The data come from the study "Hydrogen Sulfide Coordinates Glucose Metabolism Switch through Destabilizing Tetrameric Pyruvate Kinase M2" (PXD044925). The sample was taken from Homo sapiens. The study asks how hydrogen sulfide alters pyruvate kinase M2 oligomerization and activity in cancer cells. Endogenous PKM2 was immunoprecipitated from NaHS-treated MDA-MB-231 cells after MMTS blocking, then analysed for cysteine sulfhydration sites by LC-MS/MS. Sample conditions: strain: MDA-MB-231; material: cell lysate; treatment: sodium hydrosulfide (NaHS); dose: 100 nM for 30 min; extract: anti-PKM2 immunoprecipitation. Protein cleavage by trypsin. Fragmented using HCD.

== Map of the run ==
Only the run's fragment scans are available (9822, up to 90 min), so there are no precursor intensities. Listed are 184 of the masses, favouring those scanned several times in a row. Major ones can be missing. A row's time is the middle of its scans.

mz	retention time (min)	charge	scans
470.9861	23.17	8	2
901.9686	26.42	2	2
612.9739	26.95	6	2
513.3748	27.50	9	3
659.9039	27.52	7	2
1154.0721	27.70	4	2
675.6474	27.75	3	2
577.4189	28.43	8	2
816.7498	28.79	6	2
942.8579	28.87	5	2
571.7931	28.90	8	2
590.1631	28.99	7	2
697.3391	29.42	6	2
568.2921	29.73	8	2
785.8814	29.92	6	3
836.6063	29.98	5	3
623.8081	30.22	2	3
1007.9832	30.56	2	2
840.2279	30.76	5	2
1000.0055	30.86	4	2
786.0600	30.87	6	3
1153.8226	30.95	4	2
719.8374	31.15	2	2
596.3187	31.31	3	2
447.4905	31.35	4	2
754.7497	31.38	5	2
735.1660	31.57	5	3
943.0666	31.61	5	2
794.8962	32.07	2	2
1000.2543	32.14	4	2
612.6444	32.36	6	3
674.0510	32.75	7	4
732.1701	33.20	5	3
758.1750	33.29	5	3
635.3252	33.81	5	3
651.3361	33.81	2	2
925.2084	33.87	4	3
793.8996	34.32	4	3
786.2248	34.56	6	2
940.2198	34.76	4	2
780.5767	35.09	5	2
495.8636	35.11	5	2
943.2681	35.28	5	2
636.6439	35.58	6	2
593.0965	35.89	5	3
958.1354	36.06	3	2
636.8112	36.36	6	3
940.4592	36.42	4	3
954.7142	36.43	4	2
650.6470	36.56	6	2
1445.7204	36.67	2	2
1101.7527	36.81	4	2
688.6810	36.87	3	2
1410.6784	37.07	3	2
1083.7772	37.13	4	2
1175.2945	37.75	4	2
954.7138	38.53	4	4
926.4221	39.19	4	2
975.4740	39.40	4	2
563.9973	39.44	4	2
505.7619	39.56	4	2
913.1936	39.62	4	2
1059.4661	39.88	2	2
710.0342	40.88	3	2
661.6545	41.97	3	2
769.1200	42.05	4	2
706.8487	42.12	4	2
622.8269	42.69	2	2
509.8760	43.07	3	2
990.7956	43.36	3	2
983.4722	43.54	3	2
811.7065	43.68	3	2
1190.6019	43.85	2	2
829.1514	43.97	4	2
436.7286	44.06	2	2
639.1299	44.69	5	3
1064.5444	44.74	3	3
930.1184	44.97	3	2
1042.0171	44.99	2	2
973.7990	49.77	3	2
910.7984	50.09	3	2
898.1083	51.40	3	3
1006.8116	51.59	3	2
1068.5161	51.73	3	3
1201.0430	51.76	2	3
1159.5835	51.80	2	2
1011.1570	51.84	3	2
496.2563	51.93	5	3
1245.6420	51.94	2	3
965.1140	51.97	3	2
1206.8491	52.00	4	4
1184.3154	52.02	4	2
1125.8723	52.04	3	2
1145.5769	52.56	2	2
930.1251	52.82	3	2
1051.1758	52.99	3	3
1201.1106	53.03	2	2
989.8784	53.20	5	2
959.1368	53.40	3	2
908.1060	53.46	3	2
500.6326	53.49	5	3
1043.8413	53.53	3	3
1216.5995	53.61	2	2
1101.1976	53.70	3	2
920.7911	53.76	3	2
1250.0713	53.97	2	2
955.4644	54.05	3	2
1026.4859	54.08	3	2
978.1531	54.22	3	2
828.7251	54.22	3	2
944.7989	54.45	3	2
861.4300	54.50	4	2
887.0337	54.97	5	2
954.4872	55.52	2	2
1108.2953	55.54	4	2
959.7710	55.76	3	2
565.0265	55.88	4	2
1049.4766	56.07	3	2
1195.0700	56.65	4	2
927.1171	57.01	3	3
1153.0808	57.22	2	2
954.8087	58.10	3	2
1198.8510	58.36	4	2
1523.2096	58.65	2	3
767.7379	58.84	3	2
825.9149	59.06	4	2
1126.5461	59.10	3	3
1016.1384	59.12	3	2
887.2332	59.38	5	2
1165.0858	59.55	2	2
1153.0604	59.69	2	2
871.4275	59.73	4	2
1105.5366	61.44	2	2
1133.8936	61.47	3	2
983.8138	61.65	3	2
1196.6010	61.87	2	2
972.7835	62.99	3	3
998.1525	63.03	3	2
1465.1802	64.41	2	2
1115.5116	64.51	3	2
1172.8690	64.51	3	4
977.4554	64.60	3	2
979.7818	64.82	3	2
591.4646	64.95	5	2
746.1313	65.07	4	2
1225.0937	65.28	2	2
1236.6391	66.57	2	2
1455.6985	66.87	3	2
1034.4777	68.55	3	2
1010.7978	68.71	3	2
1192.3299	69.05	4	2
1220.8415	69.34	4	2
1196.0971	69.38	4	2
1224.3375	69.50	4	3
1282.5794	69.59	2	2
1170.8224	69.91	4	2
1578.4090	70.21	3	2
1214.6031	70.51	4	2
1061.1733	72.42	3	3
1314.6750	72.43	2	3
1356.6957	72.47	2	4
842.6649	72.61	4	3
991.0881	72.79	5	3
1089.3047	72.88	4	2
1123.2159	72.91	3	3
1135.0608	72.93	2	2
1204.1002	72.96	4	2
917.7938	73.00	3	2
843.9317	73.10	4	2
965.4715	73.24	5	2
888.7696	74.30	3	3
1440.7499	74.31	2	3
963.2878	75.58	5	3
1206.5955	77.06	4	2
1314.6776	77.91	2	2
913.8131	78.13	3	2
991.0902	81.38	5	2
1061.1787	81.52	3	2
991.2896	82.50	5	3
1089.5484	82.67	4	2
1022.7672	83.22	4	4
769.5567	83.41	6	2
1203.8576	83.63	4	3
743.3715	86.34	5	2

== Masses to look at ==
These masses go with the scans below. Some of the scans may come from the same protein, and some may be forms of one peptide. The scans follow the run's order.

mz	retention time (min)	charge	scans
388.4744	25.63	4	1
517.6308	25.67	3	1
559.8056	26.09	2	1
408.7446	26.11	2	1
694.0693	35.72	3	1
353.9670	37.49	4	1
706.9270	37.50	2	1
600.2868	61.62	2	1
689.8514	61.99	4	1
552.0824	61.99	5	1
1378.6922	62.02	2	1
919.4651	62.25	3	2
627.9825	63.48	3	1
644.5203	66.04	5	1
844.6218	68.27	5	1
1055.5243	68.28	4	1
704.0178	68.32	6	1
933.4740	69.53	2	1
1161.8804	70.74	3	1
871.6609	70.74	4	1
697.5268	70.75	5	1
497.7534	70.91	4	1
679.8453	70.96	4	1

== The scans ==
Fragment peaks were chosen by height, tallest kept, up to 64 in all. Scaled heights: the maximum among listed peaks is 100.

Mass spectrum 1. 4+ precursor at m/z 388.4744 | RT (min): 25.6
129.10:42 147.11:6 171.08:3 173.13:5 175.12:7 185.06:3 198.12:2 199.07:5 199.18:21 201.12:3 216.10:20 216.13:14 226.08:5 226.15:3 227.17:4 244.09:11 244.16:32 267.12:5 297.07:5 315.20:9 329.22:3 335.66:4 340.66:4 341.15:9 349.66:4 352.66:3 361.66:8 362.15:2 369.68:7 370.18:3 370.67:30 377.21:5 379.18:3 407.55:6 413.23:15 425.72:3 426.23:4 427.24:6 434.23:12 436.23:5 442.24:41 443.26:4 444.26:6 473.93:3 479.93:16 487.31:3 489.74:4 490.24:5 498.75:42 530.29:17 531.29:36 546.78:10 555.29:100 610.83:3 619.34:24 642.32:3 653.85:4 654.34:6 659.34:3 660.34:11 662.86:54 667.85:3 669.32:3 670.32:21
Interpreted peaks: 175.12 = y1, 487.31 = y4, 377.21 = y6²⁺, 434.23 = y7²⁺, 498.75 = y8²⁺, 555.29 = y9²⁺, 619.34 = y10²⁺, 413.23 = y10³⁺, 662.86 = y11²⁺, 442.24 = y11³⁺, 479.93 = y12³⁺, 227.17 = b2, 610.83 = b11²⁺, 425.72 = y7-NH3²⁺, 489.74 = y8-H2O²⁺, 490.24 = y8-NH3²⁺, 546.78 = y9-NH3²⁺, 653.85 = y11-H2O²⁺, 654.34 = y11-NH3²⁺, 199.18 = a2, 173.13 = int. IS-CO, 198.12 = int. SK-H2O, 201.12 = int. IS, 216.10 = int. EN-CO, 216.13 = int. SK, 226.08 = int. EN-H2O, 244.09 = int. EN, 329.22 = int. ISK
Top candidate: IISKIENHEGVRR
P(correct): 0.99

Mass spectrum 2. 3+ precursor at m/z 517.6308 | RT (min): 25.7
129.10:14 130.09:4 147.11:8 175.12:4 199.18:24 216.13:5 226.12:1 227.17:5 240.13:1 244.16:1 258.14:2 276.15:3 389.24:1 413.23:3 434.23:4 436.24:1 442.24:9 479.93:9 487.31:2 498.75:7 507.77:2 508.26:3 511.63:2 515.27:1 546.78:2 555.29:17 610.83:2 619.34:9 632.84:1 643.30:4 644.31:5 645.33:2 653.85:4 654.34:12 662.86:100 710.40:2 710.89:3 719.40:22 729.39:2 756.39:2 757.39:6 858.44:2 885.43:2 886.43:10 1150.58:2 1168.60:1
The same neutral mass as scan 1, at another charge and at about the same time. Recurring here: that scan's y7²⁺, y8²⁺, y9²⁺, y10²⁺, y10³⁺, y11²⁺, y11³⁺ and y12³⁺.
Interpreted peaks: 175.12 = y1, 487.31 = y4, 244.16 = y4²⁺, 434.23 = y7²⁺, 498.75 = y8²⁺, 555.29 = y9²⁺, 619.34 = y10²⁺, 413.23 = y10³⁺, 662.86 = y11²⁺, 442.24 = y11³⁺, 719.40 = y12²⁺, 479.93 = y12³⁺, 227.17 = b2, 610.83 = b11²⁺, 546.78 = y9-NH3²⁺, 653.85 = y11-H2O²⁺, 654.34 = y11-NH3²⁺, 710.40 = y12-H2O²⁺, 710.89 = y12-NH3²⁺, 199.18 = a2, 511.63 = p-H2O³⁺, 216.13 = int. SK
Top candidate: IISKIENHEGVRR
P(correct): 0.99

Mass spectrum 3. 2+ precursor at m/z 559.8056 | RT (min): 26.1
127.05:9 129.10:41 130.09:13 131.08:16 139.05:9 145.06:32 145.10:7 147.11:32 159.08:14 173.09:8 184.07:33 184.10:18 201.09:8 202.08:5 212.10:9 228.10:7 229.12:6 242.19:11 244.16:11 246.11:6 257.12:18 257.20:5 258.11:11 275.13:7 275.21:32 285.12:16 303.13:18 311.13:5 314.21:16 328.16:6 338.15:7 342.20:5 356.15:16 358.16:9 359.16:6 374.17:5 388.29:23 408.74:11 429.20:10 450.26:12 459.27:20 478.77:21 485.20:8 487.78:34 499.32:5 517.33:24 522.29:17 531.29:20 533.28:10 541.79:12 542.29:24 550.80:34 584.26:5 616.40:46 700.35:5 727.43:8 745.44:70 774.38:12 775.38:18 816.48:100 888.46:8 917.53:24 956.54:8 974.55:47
Interpreted peaks: 147.11 = y1, 275.21 = y2, 388.29 = y3, 517.33 = y4, 616.40 = y5, 745.44 = y6, 816.48 = y7, 408.74 = y7²⁺, 917.53 = y8, 459.27 = y8²⁺, 974.55 = y9, 487.78 = y9²⁺, 531.29 = y10²⁺, 145.06 = b2, 202.08 = b3, 303.13 = b4, 374.17 = b5, 129.10 = y1-H2O, 130.09 = y1-NH3, 257.20 = y2-H2O, 499.32 = y4-H2O, 727.43 = y6-H2O, 450.26 = y8-H2O²⁺, 956.54 = y9-H2O, 478.77 = y9-H2O²⁺, 522.29 = y10-H2O²⁺, 127.05 = b2-H2O, 184.07 = b3-H2O, 285.12 = b4-H2O, 356.15 = b5-H2O, 485.20 = b6-H2O, 584.26 = b7-H2O, 275.13 = a4, 550.80 = p-H2O²⁺, 131.08 = int. GT-CO, 145.10 = int. TA-CO, 159.08 = int. GT, 173.09 = int. TA, 201.09 = int. AE, 228.10 = int. SGT-H2O, 229.12 = int. EV, 242.19 = int. LK, 246.11 = int. SGT, 342.20 = int. VEL, 358.16 = int. EVE, 359.16 = int. GTAE, 429.20 = int. AEVE
Top candidate: GSGTAEVELKK
P(correct): 0.99

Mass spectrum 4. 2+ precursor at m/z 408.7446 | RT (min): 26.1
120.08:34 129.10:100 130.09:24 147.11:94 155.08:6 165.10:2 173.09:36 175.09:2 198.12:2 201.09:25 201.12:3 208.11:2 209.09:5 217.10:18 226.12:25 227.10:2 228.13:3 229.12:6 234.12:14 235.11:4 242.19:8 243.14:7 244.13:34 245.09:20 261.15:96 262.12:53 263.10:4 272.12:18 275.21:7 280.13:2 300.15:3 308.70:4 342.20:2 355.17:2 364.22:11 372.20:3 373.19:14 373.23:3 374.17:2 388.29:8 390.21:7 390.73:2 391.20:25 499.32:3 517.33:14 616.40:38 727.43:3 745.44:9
Against scan 3, this peptide measures about 302.12 Da lighter. Shared peaks include that scan's y1, y2, y3, y4, y5 and y6.
Interpreted peaks: 147.11 = y1, 275.21 = y2, 388.29 = y3, 517.33 = y4, 616.40 = y5, 308.70 = y5²⁺, 745.44 = y6, 373.23 = y6²⁺, 201.09 = b2, 300.15 = b3, 129.10 = y1-H2O, 130.09 = y1-NH3, 499.32 = y4-H2O, 727.43 = y6-H2O, 364.22 = y6-H2O²⁺, 173.09 = a2, 342.20 = int. VEL
Top candidate: AEVELKK
P(correct): 0.99

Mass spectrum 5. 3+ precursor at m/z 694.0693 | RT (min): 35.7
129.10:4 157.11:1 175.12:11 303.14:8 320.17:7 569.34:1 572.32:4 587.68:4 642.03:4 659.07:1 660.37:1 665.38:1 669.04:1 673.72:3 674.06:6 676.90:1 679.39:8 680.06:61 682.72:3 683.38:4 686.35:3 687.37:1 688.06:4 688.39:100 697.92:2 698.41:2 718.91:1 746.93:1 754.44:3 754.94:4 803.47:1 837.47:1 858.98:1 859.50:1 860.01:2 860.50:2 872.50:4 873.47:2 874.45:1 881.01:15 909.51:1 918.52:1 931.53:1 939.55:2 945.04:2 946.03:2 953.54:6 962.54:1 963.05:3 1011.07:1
Interpreted peaks: 175.12 = y1, 572.32 = y5, 686.35 = y6, 718.91 = y13²⁺, 754.44 = y14²⁺, 881.01 = y16²⁺, 587.68 = y16³⁺, 320.17 = b2, 569.34 = b10²⁺, 697.92 = b12²⁺, 754.94 = b13²⁺, 803.47 = b14²⁺, 953.54 = b17²⁺, 157.11 = y1-H2O, 872.50 = y16-NH3²⁺, 303.14 = b2-NH3, 837.47 = b7-NH3, 858.98 = b15-NH3²⁺, 909.51 = b16-NH3²⁺, 688.06 = p-H2O³⁺, 688.39 = p-NH3³⁺
Top candidate: YRPRAPIIAVTRNPQTAR
P(correct): 0.90

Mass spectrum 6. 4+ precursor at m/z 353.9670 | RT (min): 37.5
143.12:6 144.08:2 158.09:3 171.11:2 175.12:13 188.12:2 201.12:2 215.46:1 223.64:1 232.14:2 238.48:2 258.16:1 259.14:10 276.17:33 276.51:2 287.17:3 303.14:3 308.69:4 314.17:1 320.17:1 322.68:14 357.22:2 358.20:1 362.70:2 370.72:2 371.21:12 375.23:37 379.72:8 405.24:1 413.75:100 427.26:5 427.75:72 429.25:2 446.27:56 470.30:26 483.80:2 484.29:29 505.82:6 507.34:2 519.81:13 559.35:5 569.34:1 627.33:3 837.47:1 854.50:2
Relative to scan 5, the neutral mass is about 667.35 Da lighter. Recurring here: that scan's b2, b10²⁺ and y1.
Interpreted peaks: 175.12 = y1, 276.17 = y2, 375.23 = y3, 188.12 = y3²⁺, 446.27 = y4, 223.64 = y4²⁺, 559.35 = y5, 320.17 = b2, 287.17 = b4²⁺, 322.68 = b5²⁺, 215.46 = b5³⁺, 371.21 = b6²⁺, 854.50 = b7, 427.75 = b7²⁺, 484.29 = b8²⁺, 519.81 = b9²⁺, 569.34 = b10²⁺, 158.09 = y1-NH3, 258.16 = y2-H2O, 259.14 = y2-NH3, 357.22 = y3-H2O, 358.20 = y3-NH3, 429.25 = y4-NH3, 303.14 = b2-NH3, 627.33 = b5-NH3, 314.17 = b5-NH3²⁺, 362.70 = b6-NH3²⁺, 837.47 = b7-NH3, 143.12 = int. AV-CO, 171.11 = int. AV, 201.12 = int. VT
Top candidate: YRPRAPIIAVTR
P(correct): 0.99

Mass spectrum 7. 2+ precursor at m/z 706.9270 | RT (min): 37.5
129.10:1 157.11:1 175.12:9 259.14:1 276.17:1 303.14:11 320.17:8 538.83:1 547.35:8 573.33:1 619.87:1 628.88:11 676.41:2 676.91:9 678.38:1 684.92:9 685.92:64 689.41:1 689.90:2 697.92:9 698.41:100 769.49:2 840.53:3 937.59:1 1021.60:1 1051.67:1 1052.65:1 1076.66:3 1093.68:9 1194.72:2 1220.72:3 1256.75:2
The same neutral mass as scan 6, in a different charge state and at about the same time. Recurring here: scan 6's b2, y1 and y2.
Interpreted peaks: 175.12 = y1, 276.17 = y2, 769.49 = y7, 840.53 = y8, 1093.68 = y10, 547.35 = y10²⁺, 320.17 = b2, 573.33 = b4, 619.87 = b11²⁺, 157.11 = y1-H2O, 259.14 = y2-NH3, 1076.66 = y10-NH3, 538.83 = y10-NH3²⁺, 303.14 = b2-NH3, 1021.60 = b9-NH3, 1220.72 = b11-H2O, 697.92 = p-H2O²⁺, 698.41 = p-NH3²⁺
Top candidate: YRPRAPIIAVTR
P(correct): 0.90

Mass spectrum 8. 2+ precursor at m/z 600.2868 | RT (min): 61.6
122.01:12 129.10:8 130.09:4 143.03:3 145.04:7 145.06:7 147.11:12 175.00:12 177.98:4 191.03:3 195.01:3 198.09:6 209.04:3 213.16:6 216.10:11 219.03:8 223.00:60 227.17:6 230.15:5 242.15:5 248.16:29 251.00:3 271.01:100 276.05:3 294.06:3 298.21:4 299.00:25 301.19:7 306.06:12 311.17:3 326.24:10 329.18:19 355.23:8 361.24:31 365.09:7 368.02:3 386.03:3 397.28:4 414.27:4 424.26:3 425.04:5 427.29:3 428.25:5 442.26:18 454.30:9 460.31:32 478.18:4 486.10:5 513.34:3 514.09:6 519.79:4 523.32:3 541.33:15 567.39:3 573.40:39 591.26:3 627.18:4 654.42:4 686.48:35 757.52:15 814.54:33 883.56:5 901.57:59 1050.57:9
Interpreted peaks: 147.11 = y1, 248.16 = y2, 361.24 = y3, 460.31 = y4, 573.40 = y5, 686.48 = y6, 757.52 = y7, 814.54 = y8, 901.57 = y9, 1050.57 = y10, 299.00 = b2, 386.03 = b3, 514.09 = b5, 627.18 = b6, 129.10 = y1-H2O, 130.09 = y1-NH3, 230.15 = y2-H2O, 883.56 = y9-H2O, 368.02 = b3-H2O, 425.04 = b4-H2O, 122.01 = a1, 271.01 = a2, 486.10 = a5, 145.06 = int. SG, 198.09 = int. SGA-H2O, 213.16 = int. IV, 216.10 = int. SGA, 227.17 = int. II, 242.15 = int. GAI, 276.05 = int. C(+45.99)SG-H2O, 294.06 = int. C(+45.99)SG, 298.21 = int. AII, 326.24 = int. IIV, 329.18 = int. SGAI, 355.23 = int. GAII, 365.09 = int. C(+45.99)SGA, 397.28 = int. AIIV, 427.29 = int. IVLT
Top candidate: C(+45.99)C(+45.99)SGAIIVLTK
P(correct): 0.99

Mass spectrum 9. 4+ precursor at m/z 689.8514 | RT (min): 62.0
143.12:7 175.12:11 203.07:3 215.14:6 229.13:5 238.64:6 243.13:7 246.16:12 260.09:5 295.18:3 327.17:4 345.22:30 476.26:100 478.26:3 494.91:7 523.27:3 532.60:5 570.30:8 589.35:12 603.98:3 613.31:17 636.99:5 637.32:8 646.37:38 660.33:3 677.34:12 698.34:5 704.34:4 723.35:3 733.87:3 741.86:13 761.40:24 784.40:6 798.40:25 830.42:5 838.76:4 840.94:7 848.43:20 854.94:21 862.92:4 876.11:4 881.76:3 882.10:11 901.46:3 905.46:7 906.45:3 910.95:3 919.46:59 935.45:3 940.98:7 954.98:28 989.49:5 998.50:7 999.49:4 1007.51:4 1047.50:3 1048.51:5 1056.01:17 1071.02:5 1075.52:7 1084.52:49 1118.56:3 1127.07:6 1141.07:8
Interpreted peaks: 175.12 = y1, 246.16 = y2, 345.22 = y3, 476.26 = y4, 238.64 = y4²⁺, 589.35 = y5, 295.18 = y5²⁺, 646.37 = y6, 761.40 = y7, 848.43 = y8, 919.46 = y9, 1048.51 = y10, 838.76 = y22³⁺, 881.76 = y23³⁺, 243.13 = b2, 677.34 = b11²⁺, 741.86 = b12²⁺, 494.91 = b12³⁺, 798.40 = b13²⁺, 532.60 = b13³⁺, 854.94 = b14²⁺, 570.30 = b14³⁺, 613.31 = b15³⁺, 954.98 = b16²⁺, 636.99 = b16³⁺, 998.50 = b17²⁺, 1056.01 = b18²⁺, 704.34 = b18³⁺, 1084.52 = b19²⁺, 723.35 = b19³⁺, 1141.07 = b20²⁺, 229.13 = y2-NH3, 830.42 = y8-H2O, 901.46 = y9-H2O, 910.95 = b15-NH3²⁺, 989.49 = b17-H2O²⁺, 1047.50 = b18-NH3²⁺, 1075.52 = b19-H2O²⁺, 215.14 = a2, 203.07 = int. SD, 260.09 = int. SDG, 637.32 = b16³⁺ M+1
Top candidate: IENHEGVRRFDEILEASDGIMVAR
P(correct): 0.99

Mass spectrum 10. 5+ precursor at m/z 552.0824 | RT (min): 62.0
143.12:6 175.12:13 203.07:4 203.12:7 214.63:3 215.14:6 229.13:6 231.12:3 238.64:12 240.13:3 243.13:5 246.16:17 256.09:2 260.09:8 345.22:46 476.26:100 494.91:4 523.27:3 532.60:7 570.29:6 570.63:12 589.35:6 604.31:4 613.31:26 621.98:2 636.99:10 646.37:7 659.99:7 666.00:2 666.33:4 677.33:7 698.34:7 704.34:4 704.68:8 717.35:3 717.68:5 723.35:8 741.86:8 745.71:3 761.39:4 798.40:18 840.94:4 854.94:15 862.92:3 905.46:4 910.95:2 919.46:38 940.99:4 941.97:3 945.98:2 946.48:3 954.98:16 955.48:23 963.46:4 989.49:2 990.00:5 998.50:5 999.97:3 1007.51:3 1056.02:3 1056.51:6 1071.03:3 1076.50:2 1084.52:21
Same neutral mass as scan 9, in a different charge state and at about the same time. Shared peaks include scan 9's y2, y3, y4, y4²⁺, y5, y6, y7 and y9.
Interpreted peaks: 175.12 = y1, 246.16 = y2, 345.22 = y3, 476.26 = y4, 238.64 = y4²⁺, 589.35 = y5, 646.37 = y6, 761.39 = y7, 919.46 = y9, 243.13 = b2, 677.33 = b11²⁺, 741.86 = b12²⁺, 494.91 = b12³⁺, 798.40 = b13²⁺, 532.60 = b13³⁺, 854.94 = b14²⁺, 570.29 = b14³⁺, 613.31 = b15³⁺, 954.98 = b16²⁺, 636.99 = b16³⁺, 998.50 = b17²⁺, 666.00 = b17³⁺, 704.34 = b18³⁺, 1084.52 = b19²⁺, 723.35 = b19³⁺, 229.13 = y2-NH3, 910.95 = b15-NH3²⁺, 945.98 = b16-H2O²⁺, 989.49 = b17-H2O²⁺, 215.14 = a2, 203.07 = int. SD, 203.12 = int. MV-CO, 231.12 = int. MV, 260.09 = int. SDG, 570.63 = b14³⁺ M+1, 666.33 = b17³⁺ M+1, 704.68 = b18³⁺ M+1, 946.48 = b16-H2O²⁺ M+1, 955.48 = b16²⁺ M+1, 990.00 = b17-H2O²⁺ M+1
Top candidate: IENHEGVRRFDEILEASDGIMVAR
P(correct): 0.99

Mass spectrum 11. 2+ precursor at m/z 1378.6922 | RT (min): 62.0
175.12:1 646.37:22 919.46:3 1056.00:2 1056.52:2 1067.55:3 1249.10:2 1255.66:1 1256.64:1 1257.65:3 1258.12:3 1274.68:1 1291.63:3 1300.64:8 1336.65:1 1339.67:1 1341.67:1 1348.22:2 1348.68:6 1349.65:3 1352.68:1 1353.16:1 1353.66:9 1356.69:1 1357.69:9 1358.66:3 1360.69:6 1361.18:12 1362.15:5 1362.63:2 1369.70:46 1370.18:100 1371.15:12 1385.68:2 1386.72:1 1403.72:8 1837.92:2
Same neutral mass as scan 10, in a different charge state and at about the same time. Shared peaks include that scan's y1, y6 and y9.
Interpreted peaks: 175.12 = y1, 646.37 = y6, 919.46 = y9, 1274.68 = y12, 1403.72 = y13, 1067.55 = y19²⁺, 1353.66 = b11, 1837.92 = b15, 1056.00 = b18²⁺, 1291.63 = b23²⁺, 1249.10 = y22-NH3²⁺, 1336.65 = b11-NH3, 1369.70 = p-H2O²⁺, 1370.18 = p-NH3²⁺
Top candidate: IENHEGVRRFDEILEASDGIMVAR
P(correct): 0.90

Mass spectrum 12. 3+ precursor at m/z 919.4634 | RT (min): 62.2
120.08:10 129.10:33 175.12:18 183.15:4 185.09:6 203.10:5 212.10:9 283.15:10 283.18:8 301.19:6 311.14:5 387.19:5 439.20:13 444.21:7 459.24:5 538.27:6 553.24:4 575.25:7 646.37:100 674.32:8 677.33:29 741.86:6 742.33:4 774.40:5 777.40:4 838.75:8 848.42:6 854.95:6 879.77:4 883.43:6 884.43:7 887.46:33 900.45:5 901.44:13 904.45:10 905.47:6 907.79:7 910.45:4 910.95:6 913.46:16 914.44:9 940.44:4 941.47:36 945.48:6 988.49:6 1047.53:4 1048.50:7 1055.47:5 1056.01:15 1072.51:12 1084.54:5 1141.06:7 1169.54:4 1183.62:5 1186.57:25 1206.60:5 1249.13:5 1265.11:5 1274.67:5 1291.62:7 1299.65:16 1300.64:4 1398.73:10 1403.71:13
Same neutral mass as scan 11, at another charge and at about the same time. Recurring here: that scan's b18²⁺, b23²⁺, y1, y6, y12 and y13.
Interpreted peaks: 175.12 = y1, 646.37 = y6, 848.42 = y8, 1048.50 = y10, 1274.67 = y12, 1403.71 = y13, 838.75 = y22³⁺, 677.33 = b11²⁺, 741.86 = b12²⁺, 854.95 = b14²⁺, 1056.01 = b18²⁺, 1084.54 = b19²⁺, 1141.06 = b20²⁺, 1206.60 = b21²⁺, 1291.62 = b23²⁺, 459.24 = y4-NH3, 901.44 = y9-H2O, 1249.13 = y22-NH3²⁺, 910.45 = b15-H2O²⁺, 910.95 = b15-NH3²⁺, 913.46 = p-H2O³⁺, 120.08 = F immonium
Top candidate: IENHEGVRRFDEILEASDGIMVAR
P(correct): 0.90

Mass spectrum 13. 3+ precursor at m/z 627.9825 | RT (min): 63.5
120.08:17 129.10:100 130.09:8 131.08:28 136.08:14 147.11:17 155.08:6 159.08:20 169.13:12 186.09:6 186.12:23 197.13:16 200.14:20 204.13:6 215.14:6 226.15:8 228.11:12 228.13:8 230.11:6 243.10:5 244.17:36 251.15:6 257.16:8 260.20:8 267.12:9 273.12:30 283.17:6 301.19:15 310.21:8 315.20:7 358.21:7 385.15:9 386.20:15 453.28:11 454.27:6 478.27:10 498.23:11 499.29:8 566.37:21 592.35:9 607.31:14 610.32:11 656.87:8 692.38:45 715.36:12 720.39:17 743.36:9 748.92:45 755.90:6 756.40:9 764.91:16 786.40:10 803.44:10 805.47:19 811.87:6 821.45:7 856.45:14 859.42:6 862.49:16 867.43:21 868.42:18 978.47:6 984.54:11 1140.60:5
Interpreted peaks: 147.11 = y1, 260.20 = y2, 478.27 = y4, 607.31 = y5, 720.39 = y6, 867.43 = y7, 257.16 = b3, 453.28 = b5, 566.37 = b6, 715.36 = b7, 786.40 = b8, 811.87 = b15²⁺, 868.42 = b16²⁺, 129.10 = y1-H2O, 130.09 = y1-NH3, 978.47 = y8-NH3, 120.08 = b3-H2O²⁺, 859.42 = b16-H2O²⁺, 283.17 = int. GKP, 310.21 = int. PVI
Top candidate: AGKPVIC(+45.99)ATQM(+15.99)LESMIK
P(correct): 0.99

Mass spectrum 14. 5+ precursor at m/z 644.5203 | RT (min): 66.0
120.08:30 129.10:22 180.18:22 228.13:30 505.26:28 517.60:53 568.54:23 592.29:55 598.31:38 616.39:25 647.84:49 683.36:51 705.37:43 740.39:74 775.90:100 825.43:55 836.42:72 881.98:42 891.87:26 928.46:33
Interpreted peaks: 505.26 = y5, 592.29 = y6, 705.37 = y7, 836.42 = y8, 598.31 = b11²⁺, 647.84 = b12²⁺, 683.36 = b13²⁺, 740.39 = b14²⁺, 775.90 = b15²⁺, 517.60 = b15³⁺, 825.43 = b16²⁺, 881.98 = b17²⁺, 129.10 = y1-H2O
Top candidate: KPRPTRAEGSDVANAVLDGADC(+45.99)IMLSGETAK
P(correct): 0.90

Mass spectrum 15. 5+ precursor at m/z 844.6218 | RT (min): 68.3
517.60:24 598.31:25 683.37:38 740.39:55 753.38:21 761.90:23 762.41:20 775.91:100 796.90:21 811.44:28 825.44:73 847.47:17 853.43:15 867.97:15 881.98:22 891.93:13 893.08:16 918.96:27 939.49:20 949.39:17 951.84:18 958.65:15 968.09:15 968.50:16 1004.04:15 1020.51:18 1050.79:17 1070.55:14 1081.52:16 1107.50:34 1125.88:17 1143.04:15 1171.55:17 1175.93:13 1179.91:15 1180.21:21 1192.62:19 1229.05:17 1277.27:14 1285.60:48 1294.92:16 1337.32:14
Relative to scan 14, the neutral mass is about 1000.51 Da heavier. Recurring here: scan 14's b11²⁺, b13²⁺, b14²⁺, b15²⁺, b15³⁺, b16²⁺ and b17²⁺.
Interpreted peaks: 847.47 = y7, 753.38 = y14²⁺, 796.90 = y15²⁺, 853.43 = y16²⁺, 918.96 = y17²⁺, 1107.50 = y20²⁺, 1143.04 = y21²⁺, 1171.55 = y22²⁺, 1229.05 = y23²⁺, 1285.60 = y24²⁺, 598.31 = b11²⁺, 683.37 = b13²⁺, 740.39 = b14²⁺, 775.91 = b15²⁺, 517.60 = b15³⁺, 825.44 = b16²⁺, 881.98 = b17²⁺, 939.49 = b18²⁺
Top candidate: KPRPTRAEGSDVANAVLDGADC(+45.99)IMLSGETAKGDYPLEAVR
P(correct): 0.90

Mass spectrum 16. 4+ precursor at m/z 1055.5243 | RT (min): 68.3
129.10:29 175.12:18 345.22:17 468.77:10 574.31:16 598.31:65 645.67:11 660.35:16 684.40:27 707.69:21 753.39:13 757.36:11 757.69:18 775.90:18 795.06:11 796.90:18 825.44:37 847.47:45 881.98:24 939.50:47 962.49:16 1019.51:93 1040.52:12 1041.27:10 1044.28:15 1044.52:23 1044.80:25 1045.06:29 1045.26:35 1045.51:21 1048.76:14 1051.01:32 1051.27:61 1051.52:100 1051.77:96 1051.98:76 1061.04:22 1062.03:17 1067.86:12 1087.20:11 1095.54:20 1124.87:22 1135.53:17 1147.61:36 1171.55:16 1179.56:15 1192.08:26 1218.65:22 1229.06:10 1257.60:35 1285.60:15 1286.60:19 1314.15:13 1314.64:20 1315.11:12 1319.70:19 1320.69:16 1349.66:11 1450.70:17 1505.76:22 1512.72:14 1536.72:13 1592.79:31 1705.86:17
Same neutral mass as scan 15, in a different charge state and at about the same time. Shared peaks include scan 15's b17²⁺, b18²⁺, y7, y14²⁺, y15²⁺, y22²⁺, y23²⁺ and y24²⁺.
Interpreted peaks: 175.12 = y1, 345.22 = y3, 684.40 = y6, 847.47 = y7, 962.49 = y8, 1019.51 = y9, 1147.61 = y10, 574.31 = y10²⁺, 1218.65 = y11, 1319.70 = y12, 660.35 = y12²⁺, 1505.76 = y14, 753.39 = y14²⁺, 1592.79 = y15, 796.90 = y15²⁺, 1705.86 = y16, 1171.55 = y22²⁺, 1229.06 = y23²⁺, 1285.60 = y24²⁺, 1512.72 = y29²⁺, 468.77 = b8²⁺, 598.31 = b11²⁺, 775.90 = b15²⁺, 825.44 = b16²⁺, 881.98 = b17²⁺, 939.50 = b18²⁺, 645.67 = b19³⁺, 1061.04 = b21²⁺, 707.69 = b21³⁺, 1135.53 = b22²⁺, 757.36 = b22³⁺, 1192.08 = b23²⁺, 795.06 = b23³⁺, 1257.60 = b24²⁺, 1314.15 = b25²⁺, 1450.70 = b28²⁺, 1536.72 = b30²⁺, 1124.87 = b33³⁺, 1051.01 = p-H2O⁴⁺, 1051.27 = p-NH3⁴⁺, 757.69 = b22³⁺ M+1, 1051.52 = p-NH3⁴⁺ M+1, 1051.77 = p-NH3⁴⁺ M+2
Top candidate: KPRPTRAEGSDVANAVLDGADC(+45.99)IMLSGETAKGDYPLEAVR
P(correct): 0.99

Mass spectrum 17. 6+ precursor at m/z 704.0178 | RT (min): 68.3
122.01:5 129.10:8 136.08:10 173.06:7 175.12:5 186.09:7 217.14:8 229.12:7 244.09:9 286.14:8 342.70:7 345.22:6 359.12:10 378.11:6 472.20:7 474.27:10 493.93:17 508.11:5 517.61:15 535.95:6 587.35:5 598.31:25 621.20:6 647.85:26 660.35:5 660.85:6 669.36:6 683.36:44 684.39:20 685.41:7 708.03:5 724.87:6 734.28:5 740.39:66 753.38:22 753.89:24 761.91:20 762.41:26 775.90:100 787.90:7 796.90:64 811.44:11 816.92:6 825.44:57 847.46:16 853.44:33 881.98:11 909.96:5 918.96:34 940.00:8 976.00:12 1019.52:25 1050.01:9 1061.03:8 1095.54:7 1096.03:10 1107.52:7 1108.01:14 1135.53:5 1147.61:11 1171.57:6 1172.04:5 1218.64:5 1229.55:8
The same neutral mass as scan 16, in a different charge state and at about the same time. The peaks in common include scan 16's y6, y7, y9, y10, y11, y12²⁺, y14²⁺ and y15²⁺.
Interpreted peaks: 175.12 = y1, 345.22 = y3, 474.27 = y4, 587.35 = y5, 684.39 = y6, 342.70 = y6²⁺, 847.46 = y7, 1019.52 = y9, 1147.61 = y10, 1218.64 = y11, 660.35 = y12²⁺, 724.87 = y13²⁺, 753.38 = y14²⁺, 796.90 = y15²⁺, 853.44 = y16²⁺, 918.96 = y17²⁺, 1050.01 = y19²⁺, 1107.52 = y20²⁺, 598.31 = b11²⁺, 647.85 = b12²⁺, 683.36 = b13²⁺, 740.39 = b14²⁺, 493.93 = b14³⁺, 775.90 = b15²⁺, 517.61 = b15³⁺, 825.44 = b16²⁺, 881.98 = b17²⁺, 1061.03 = b21²⁺, 1135.53 = b22²⁺, 787.90 = y15-H2O²⁺, 909.96 = y17-H2O²⁺, 816.92 = b16-NH3²⁺, 173.06 = int. DG, 186.09 = int. AN, 229.12 = int. LD, 244.09 = int. DGA, 286.14 = int. DVA, 359.12 = int. DGAD, 378.11 = int. DC(+45.99)I, 136.08 = Y immonium, 660.85 = y12²⁺ M+1, 753.89 = y14²⁺ M+1
Top candidate: KPRPTRAEGSDVANAVLDGADC(+45.99)IMLSGETAKGDYPLEAVR
P(correct): 0.99

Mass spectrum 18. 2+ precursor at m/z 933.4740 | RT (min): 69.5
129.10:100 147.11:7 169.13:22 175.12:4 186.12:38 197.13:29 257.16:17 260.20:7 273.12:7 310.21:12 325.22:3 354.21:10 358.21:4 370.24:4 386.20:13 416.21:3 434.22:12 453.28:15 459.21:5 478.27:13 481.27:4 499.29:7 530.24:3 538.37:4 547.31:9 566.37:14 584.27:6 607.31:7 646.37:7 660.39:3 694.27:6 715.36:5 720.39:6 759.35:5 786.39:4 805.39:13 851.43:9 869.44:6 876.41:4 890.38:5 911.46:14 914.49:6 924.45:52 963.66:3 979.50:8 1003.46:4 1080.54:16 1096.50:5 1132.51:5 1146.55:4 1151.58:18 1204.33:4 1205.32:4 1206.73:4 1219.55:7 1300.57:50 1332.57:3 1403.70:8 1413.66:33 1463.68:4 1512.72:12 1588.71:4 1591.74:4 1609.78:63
Relative to scan 13, the neutral mass is about 15.99 Da lighter. Shared peaks include scan 13's b6, b7, b8, y1, y2, y4, y5 and y6. Shifted by that mass: scan 13's y7 to 851.43.
Interpreted peaks: 147.11 = y1, 260.20 = y2, 478.27 = y4, 607.31 = y5, 720.39 = y6, 851.43 = y7, 979.50 = y8, 1080.54 = y9, 1151.58 = y10, 1300.57 = y11, 1413.66 = y12, 1512.72 = y13, 1609.78 = y14, 805.39 = y14²⁺, 869.44 = y15²⁺, 257.16 = b3, 354.21 = b4, 453.28 = b5, 566.37 = b6, 715.36 = b7, 786.39 = b8, 1146.55 = b11, 129.10 = y1-H2O, 1588.71 = b15-H2O, 538.37 = a6, 169.13 = int. PV-CO, 186.12 = int. GK, 197.13 = int. PV, 310.21 = int. PVI, 325.22 = int. KPV, 459.21 = int. PVIC(+45.99)
Top candidate: AGKPVIC(+45.99)ATQMLESMIK
P(correct): 0.99

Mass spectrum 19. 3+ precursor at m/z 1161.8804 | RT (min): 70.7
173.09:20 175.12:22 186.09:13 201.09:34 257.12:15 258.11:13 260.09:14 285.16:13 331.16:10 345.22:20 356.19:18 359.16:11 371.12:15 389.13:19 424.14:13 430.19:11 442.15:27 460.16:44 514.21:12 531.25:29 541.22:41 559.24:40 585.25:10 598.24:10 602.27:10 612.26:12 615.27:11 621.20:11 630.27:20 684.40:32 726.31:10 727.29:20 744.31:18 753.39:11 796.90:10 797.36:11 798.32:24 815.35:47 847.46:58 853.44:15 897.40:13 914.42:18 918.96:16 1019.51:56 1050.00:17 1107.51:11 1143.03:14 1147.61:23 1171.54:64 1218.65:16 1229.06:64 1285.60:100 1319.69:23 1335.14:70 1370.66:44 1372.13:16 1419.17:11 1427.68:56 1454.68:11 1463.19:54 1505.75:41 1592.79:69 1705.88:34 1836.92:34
Relative to scan 17, the neutral mass is about 735.44 Da lighter. Shared peaks include that scan's y10, y11, y14²⁺, y15²⁺, y16²⁺, y17²⁺, y19²⁺ and y20²⁺.
Interpreted peaks: 175.12 = y1, 345.22 = y3, 684.40 = y6, 847.46 = y7, 1019.51 = y9, 1147.61 = y10, 1218.65 = y11, 1319.69 = y12, 1505.75 = y14, 753.39 = y14²⁺, 1592.79 = y15, 796.90 = y15²⁺, 1705.88 = y16, 853.44 = y16²⁺, 1836.92 = y17, 918.96 = y17²⁺, 1050.00 = y19²⁺, 1107.51 = y20²⁺, 1143.03 = y21²⁺, 1171.54 = y22²⁺, 1229.06 = y23²⁺, 1285.60 = y24²⁺, 1335.14 = y25²⁺, 1370.66 = y26²⁺, 1427.68 = y27²⁺, 1463.19 = y28²⁺, 201.09 = b2, 258.11 = b3, 460.16 = b5, 559.24 = b6, 630.27 = b7, 744.31 = b8, 815.35 = b9, 914.42 = b10, 1419.17 = y27-NH3²⁺, 1454.68 = y28-NH3²⁺, 442.15 = b5-H2O, 541.22 = b6-H2O, 612.26 = b7-H2O, 726.31 = b8-H2O, 727.29 = b8-NH3, 798.32 = b9-NH3, 897.40 = b10-NH3, 173.09 = a2, 602.27 = a7, 186.09 = int. AN, 257.12 = int. ANA, 260.09 = int. GSD, 285.16 = int. VAN, 356.19 = int. VANA, 359.16 = int. GSDV, 389.13 = int. EGSD
Top candidate: AEGSDVANAVLDGADC(+45.99)IMLSGETAKGDYPLEAVR
P(correct): 0.99

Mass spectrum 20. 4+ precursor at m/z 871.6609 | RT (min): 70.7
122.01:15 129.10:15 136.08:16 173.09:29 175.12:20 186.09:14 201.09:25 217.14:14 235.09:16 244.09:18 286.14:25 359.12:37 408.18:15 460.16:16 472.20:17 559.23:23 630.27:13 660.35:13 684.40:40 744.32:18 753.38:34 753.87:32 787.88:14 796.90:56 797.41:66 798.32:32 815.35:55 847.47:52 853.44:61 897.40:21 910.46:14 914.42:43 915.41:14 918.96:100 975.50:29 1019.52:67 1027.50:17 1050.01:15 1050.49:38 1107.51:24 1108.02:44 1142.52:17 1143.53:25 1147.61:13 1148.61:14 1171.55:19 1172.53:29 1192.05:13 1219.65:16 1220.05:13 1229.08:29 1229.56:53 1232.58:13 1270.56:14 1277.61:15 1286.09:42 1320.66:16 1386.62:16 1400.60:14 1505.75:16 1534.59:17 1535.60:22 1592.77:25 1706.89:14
The same neutral mass as scan 19, at another charge and at about the same time. Shared peaks include that scan's y14²⁺, y15, y15²⁺, y16²⁺, y17²⁺, y19²⁺, y20²⁺ and y22²⁺.
Interpreted peaks: 175.12 = y1, 684.40 = y6, 847.47 = y7, 1019.52 = y9, 1147.61 = y10, 660.35 = y12²⁺, 1505.75 = y14, 753.38 = y14²⁺, 1592.77 = y15, 796.90 = y15²⁺, 853.44 = y16²⁺, 918.96 = y17²⁺, 975.50 = y18²⁺, 1050.01 = y19²⁺, 1107.51 = y20²⁺, 1171.55 = y22²⁺, 201.09 = b2, 460.16 = b5, 559.23 = b6, 630.27 = b7, 744.32 = b8, 815.35 = b9, 914.42 = b10, 1027.50 = b11, 1142.52 = b12, 1534.59 = b16, 1400.60 = b28²⁺, 787.88 = y15-H2O²⁺, 910.46 = y17-NH3²⁺, 1220.05 = y23-H2O²⁺, 798.32 = b9-NH3, 897.40 = b10-NH3, 173.09 = a2, 186.09 = int. AN, 244.09 = int. DGA, 286.14 = int. DVA, 359.12 = int. DGAD, 136.08 = Y immonium, 797.41 = y15²⁺ M+1, 1108.02 = y20²⁺ M+1, 1148.61 = y10 M+1, 1535.60 = b16 M+1
Top candidate: AEGSDVANAVLDGADC(+45.99)IMLSGETAKGDYPLEAVR
P(correct): 0.99

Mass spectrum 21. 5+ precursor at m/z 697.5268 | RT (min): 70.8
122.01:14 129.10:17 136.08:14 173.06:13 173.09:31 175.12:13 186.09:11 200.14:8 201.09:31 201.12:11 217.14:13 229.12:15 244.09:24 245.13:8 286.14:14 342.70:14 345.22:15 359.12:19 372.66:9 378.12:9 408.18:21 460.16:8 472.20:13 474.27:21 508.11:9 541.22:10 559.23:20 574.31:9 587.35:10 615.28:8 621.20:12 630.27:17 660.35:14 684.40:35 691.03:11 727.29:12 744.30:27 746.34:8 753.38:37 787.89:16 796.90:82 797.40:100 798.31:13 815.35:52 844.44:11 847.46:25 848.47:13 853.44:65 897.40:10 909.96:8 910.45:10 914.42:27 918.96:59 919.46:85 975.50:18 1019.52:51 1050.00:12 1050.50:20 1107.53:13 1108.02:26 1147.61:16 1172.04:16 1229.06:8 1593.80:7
Same neutral mass as scan 20, in a different charge state and at about the same time. The peaks in common include that scan's y10, y12²⁺, y14²⁺, y15²⁺, y16²⁺, y17²⁺, y18²⁺ and y19²⁺.
Interpreted peaks: 175.12 = y1, 345.22 = y3, 474.27 = y4, 587.35 = y5, 684.40 = y6, 342.70 = y6²⁺, 847.46 = y7, 1019.52 = y9, 1147.61 = y10, 574.31 = y10²⁺, 660.35 = y12²⁺, 753.38 = y14²⁺, 796.90 = y15²⁺, 853.44 = y16²⁺, 918.96 = y17²⁺, 975.50 = y18²⁺, 1050.00 = y19²⁺, 1229.06 = y23²⁺, 201.09 = b2, 460.16 = b5, 559.23 = b6, 630.27 = b7, 815.35 = b9, 914.42 = b10, 787.89 = y15-H2O²⁺, 844.44 = y16-H2O²⁺, 909.96 = y17-H2O²⁺, 910.45 = y17-NH3²⁺, 541.22 = b6-H2O, 727.29 = b8-NH3, 897.40 = b10-NH3, 173.09 = a2, 173.06 = int. DG, 186.09 = int. AN, 200.14 = int. AK, 201.12 = int. LS, 217.14 = int. IM-CO, 229.12 = int. LD, 244.09 = int. DGA, 245.13 = int. IM, 286.14 = int. DVA, 359.12 = int. DGAD, 378.12 = int. DC(+45.99)I, 136.08 = Y immonium, 797.40 = y15²⁺ M+1, 919.46 = y17²⁺ M+1, 1050.50 = y19²⁺ M+1
Top candidate: AEGSDVANAVLDGADC(+45.99)IMLSGETAKGDYPLEAVR
P(correct): 0.99

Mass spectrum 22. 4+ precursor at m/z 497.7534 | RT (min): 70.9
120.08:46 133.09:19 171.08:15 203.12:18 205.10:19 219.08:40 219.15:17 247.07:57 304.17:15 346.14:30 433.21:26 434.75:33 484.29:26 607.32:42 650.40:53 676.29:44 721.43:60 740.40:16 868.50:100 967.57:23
Interpreted peaks: 650.40 = y5, 721.43 = y6, 868.50 = y7, 434.75 = y7²⁺, 967.57 = y8, 484.29 = y8²⁺, 607.32 = y10²⁺, 205.10 = b2, 304.17 = b3, 433.21 = b4, 676.29 = b6, 219.08 = int. DM-CO, 247.07 = int. DM, 346.14 = int. VDM, 120.08 = F immonium
Top candidate: FGVEQDVDMVFASFIRK
P(correct): 0.99

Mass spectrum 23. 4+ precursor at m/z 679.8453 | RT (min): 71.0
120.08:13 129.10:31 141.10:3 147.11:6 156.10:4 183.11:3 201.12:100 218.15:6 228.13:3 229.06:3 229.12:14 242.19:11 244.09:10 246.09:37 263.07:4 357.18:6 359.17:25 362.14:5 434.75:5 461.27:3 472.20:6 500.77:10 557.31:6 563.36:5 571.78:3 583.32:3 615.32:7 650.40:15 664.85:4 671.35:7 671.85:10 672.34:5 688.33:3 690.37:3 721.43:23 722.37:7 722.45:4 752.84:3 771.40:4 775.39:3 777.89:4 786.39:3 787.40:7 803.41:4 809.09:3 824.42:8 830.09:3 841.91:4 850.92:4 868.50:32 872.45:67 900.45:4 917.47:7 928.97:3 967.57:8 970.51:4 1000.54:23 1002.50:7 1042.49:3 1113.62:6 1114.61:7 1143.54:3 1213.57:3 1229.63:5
Against scan 22, the neutral mass is about 728.37 Da heavier. The peaks in common include that scan's y5, y6, y7, y7²⁺ and y8.
Interpreted peaks: 147.11 = y1, 563.36 = y4, 650.40 = y5, 721.43 = y6, 868.50 = y7, 434.75 = y7²⁺, 967.57 = y8, 1114.61 = y9, 1229.63 = y10, 615.32 = y10²⁺, 664.85 = y11²⁺, 722.37 = y12²⁺, 786.39 = y13²⁺, 850.92 = y14²⁺, 900.45 = y15²⁺, 928.97 = y16²⁺, 1002.50 = y17²⁺, 787.40 = y20³⁺, 830.09 = y21³⁺, 229.12 = b2, 357.18 = b3, 472.20 = b4, 917.47 = b8, 129.10 = y1-H2O, 583.32 = y10-CH4SO²⁺, 690.37 = y12-CH4SO²⁺, 777.89 = y13-NH3²⁺, 841.91 = y14-H2O²⁺, 201.12 = a2, 242.19 = int. LK, 244.09 = int. QD, 263.07 = int. DM(+15.99), 362.14 = int. VDM(+15.99), 120.08 = F immonium
Top candidate: DIQDLKFGVEQDVDM(+15.99)VFASFIRK
P(correct): 0.99

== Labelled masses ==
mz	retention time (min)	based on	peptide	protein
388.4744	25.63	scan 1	IISKIENHEGVRR	PKM
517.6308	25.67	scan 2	IISKIENHEGVRR	PKM
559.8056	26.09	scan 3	GSGTAEVELKK	PKM
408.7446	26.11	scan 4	AEVELKK	PKM
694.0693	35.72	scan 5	YRPRAPIIAVTRNPQTAR	PKM
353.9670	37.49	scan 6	YRPRAPIIAVTR	PKM
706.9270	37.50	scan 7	YRPRAPIIAVTR	PKM
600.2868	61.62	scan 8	C(+45.99)C(+45.99)SGAIIVLTK	PKM
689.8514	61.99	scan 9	IENHEGVRRFDEILEASDGIMVAR	PKM
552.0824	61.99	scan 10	IENHEGVRRFDEILEASDGIMVAR	PKM
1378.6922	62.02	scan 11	IENHEGVRRFDEILEASDGIMVAR	PKM
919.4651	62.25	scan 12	IENHEGVRRFDEILEASDGIMVAR	PKM
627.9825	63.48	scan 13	AGKPVIC(+45.99)ATQM(+15.99)LESMIK	PKM
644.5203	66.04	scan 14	KPRPTRAEGSDVANAVLDGADC(+45.99)IMLSGETAK	PKM
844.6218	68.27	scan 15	KPRPTRAEGSDVANAVLDGADC(+45.99)IMLSGETAKGDYPLEAVR	PKM
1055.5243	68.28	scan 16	KPRPTRAEGSDVANAVLDGADC(+45.99)IMLSGETAKGDYPLEAVR	PKM
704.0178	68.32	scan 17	KPRPTRAEGSDVANAVLDGADC(+45.99)IMLSGETAKGDYPLEAVR	PKM
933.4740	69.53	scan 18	AGKPVIC(+45.99)ATQMLESMIK	PKM
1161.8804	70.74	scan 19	AEGSDVANAVLDGADC(+45.99)IMLSGETAKGDYPLEAVR	PKM
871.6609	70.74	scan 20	AEGSDVANAVLDGADC(+45.99)IMLSGETAKGDYPLEAVR	PKM
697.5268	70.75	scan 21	AEGSDVANAVLDGADC(+45.99)IMLSGETAKGDYPLEAVR	PKM
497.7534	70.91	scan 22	FGVEQDVDMVFASFIRK	PKM
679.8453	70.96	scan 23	DIQDLKFGVEQDVDM(+15.99)VFASFIRK	PKM

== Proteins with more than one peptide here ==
- Scans 1, 2, 3, 4, 5, 6, 7, 8, 9, 10, 11, 12, 13, 14, 15, 16, 17, 18, 19, 20, 21, 22 and 23: 13 peptides of Pyruvate kinase PKM (PKM, P14618). These scans cover residues 126-136, 225-247, 267-294, 320-376, 423-433 and 444-461 of its 531 residues.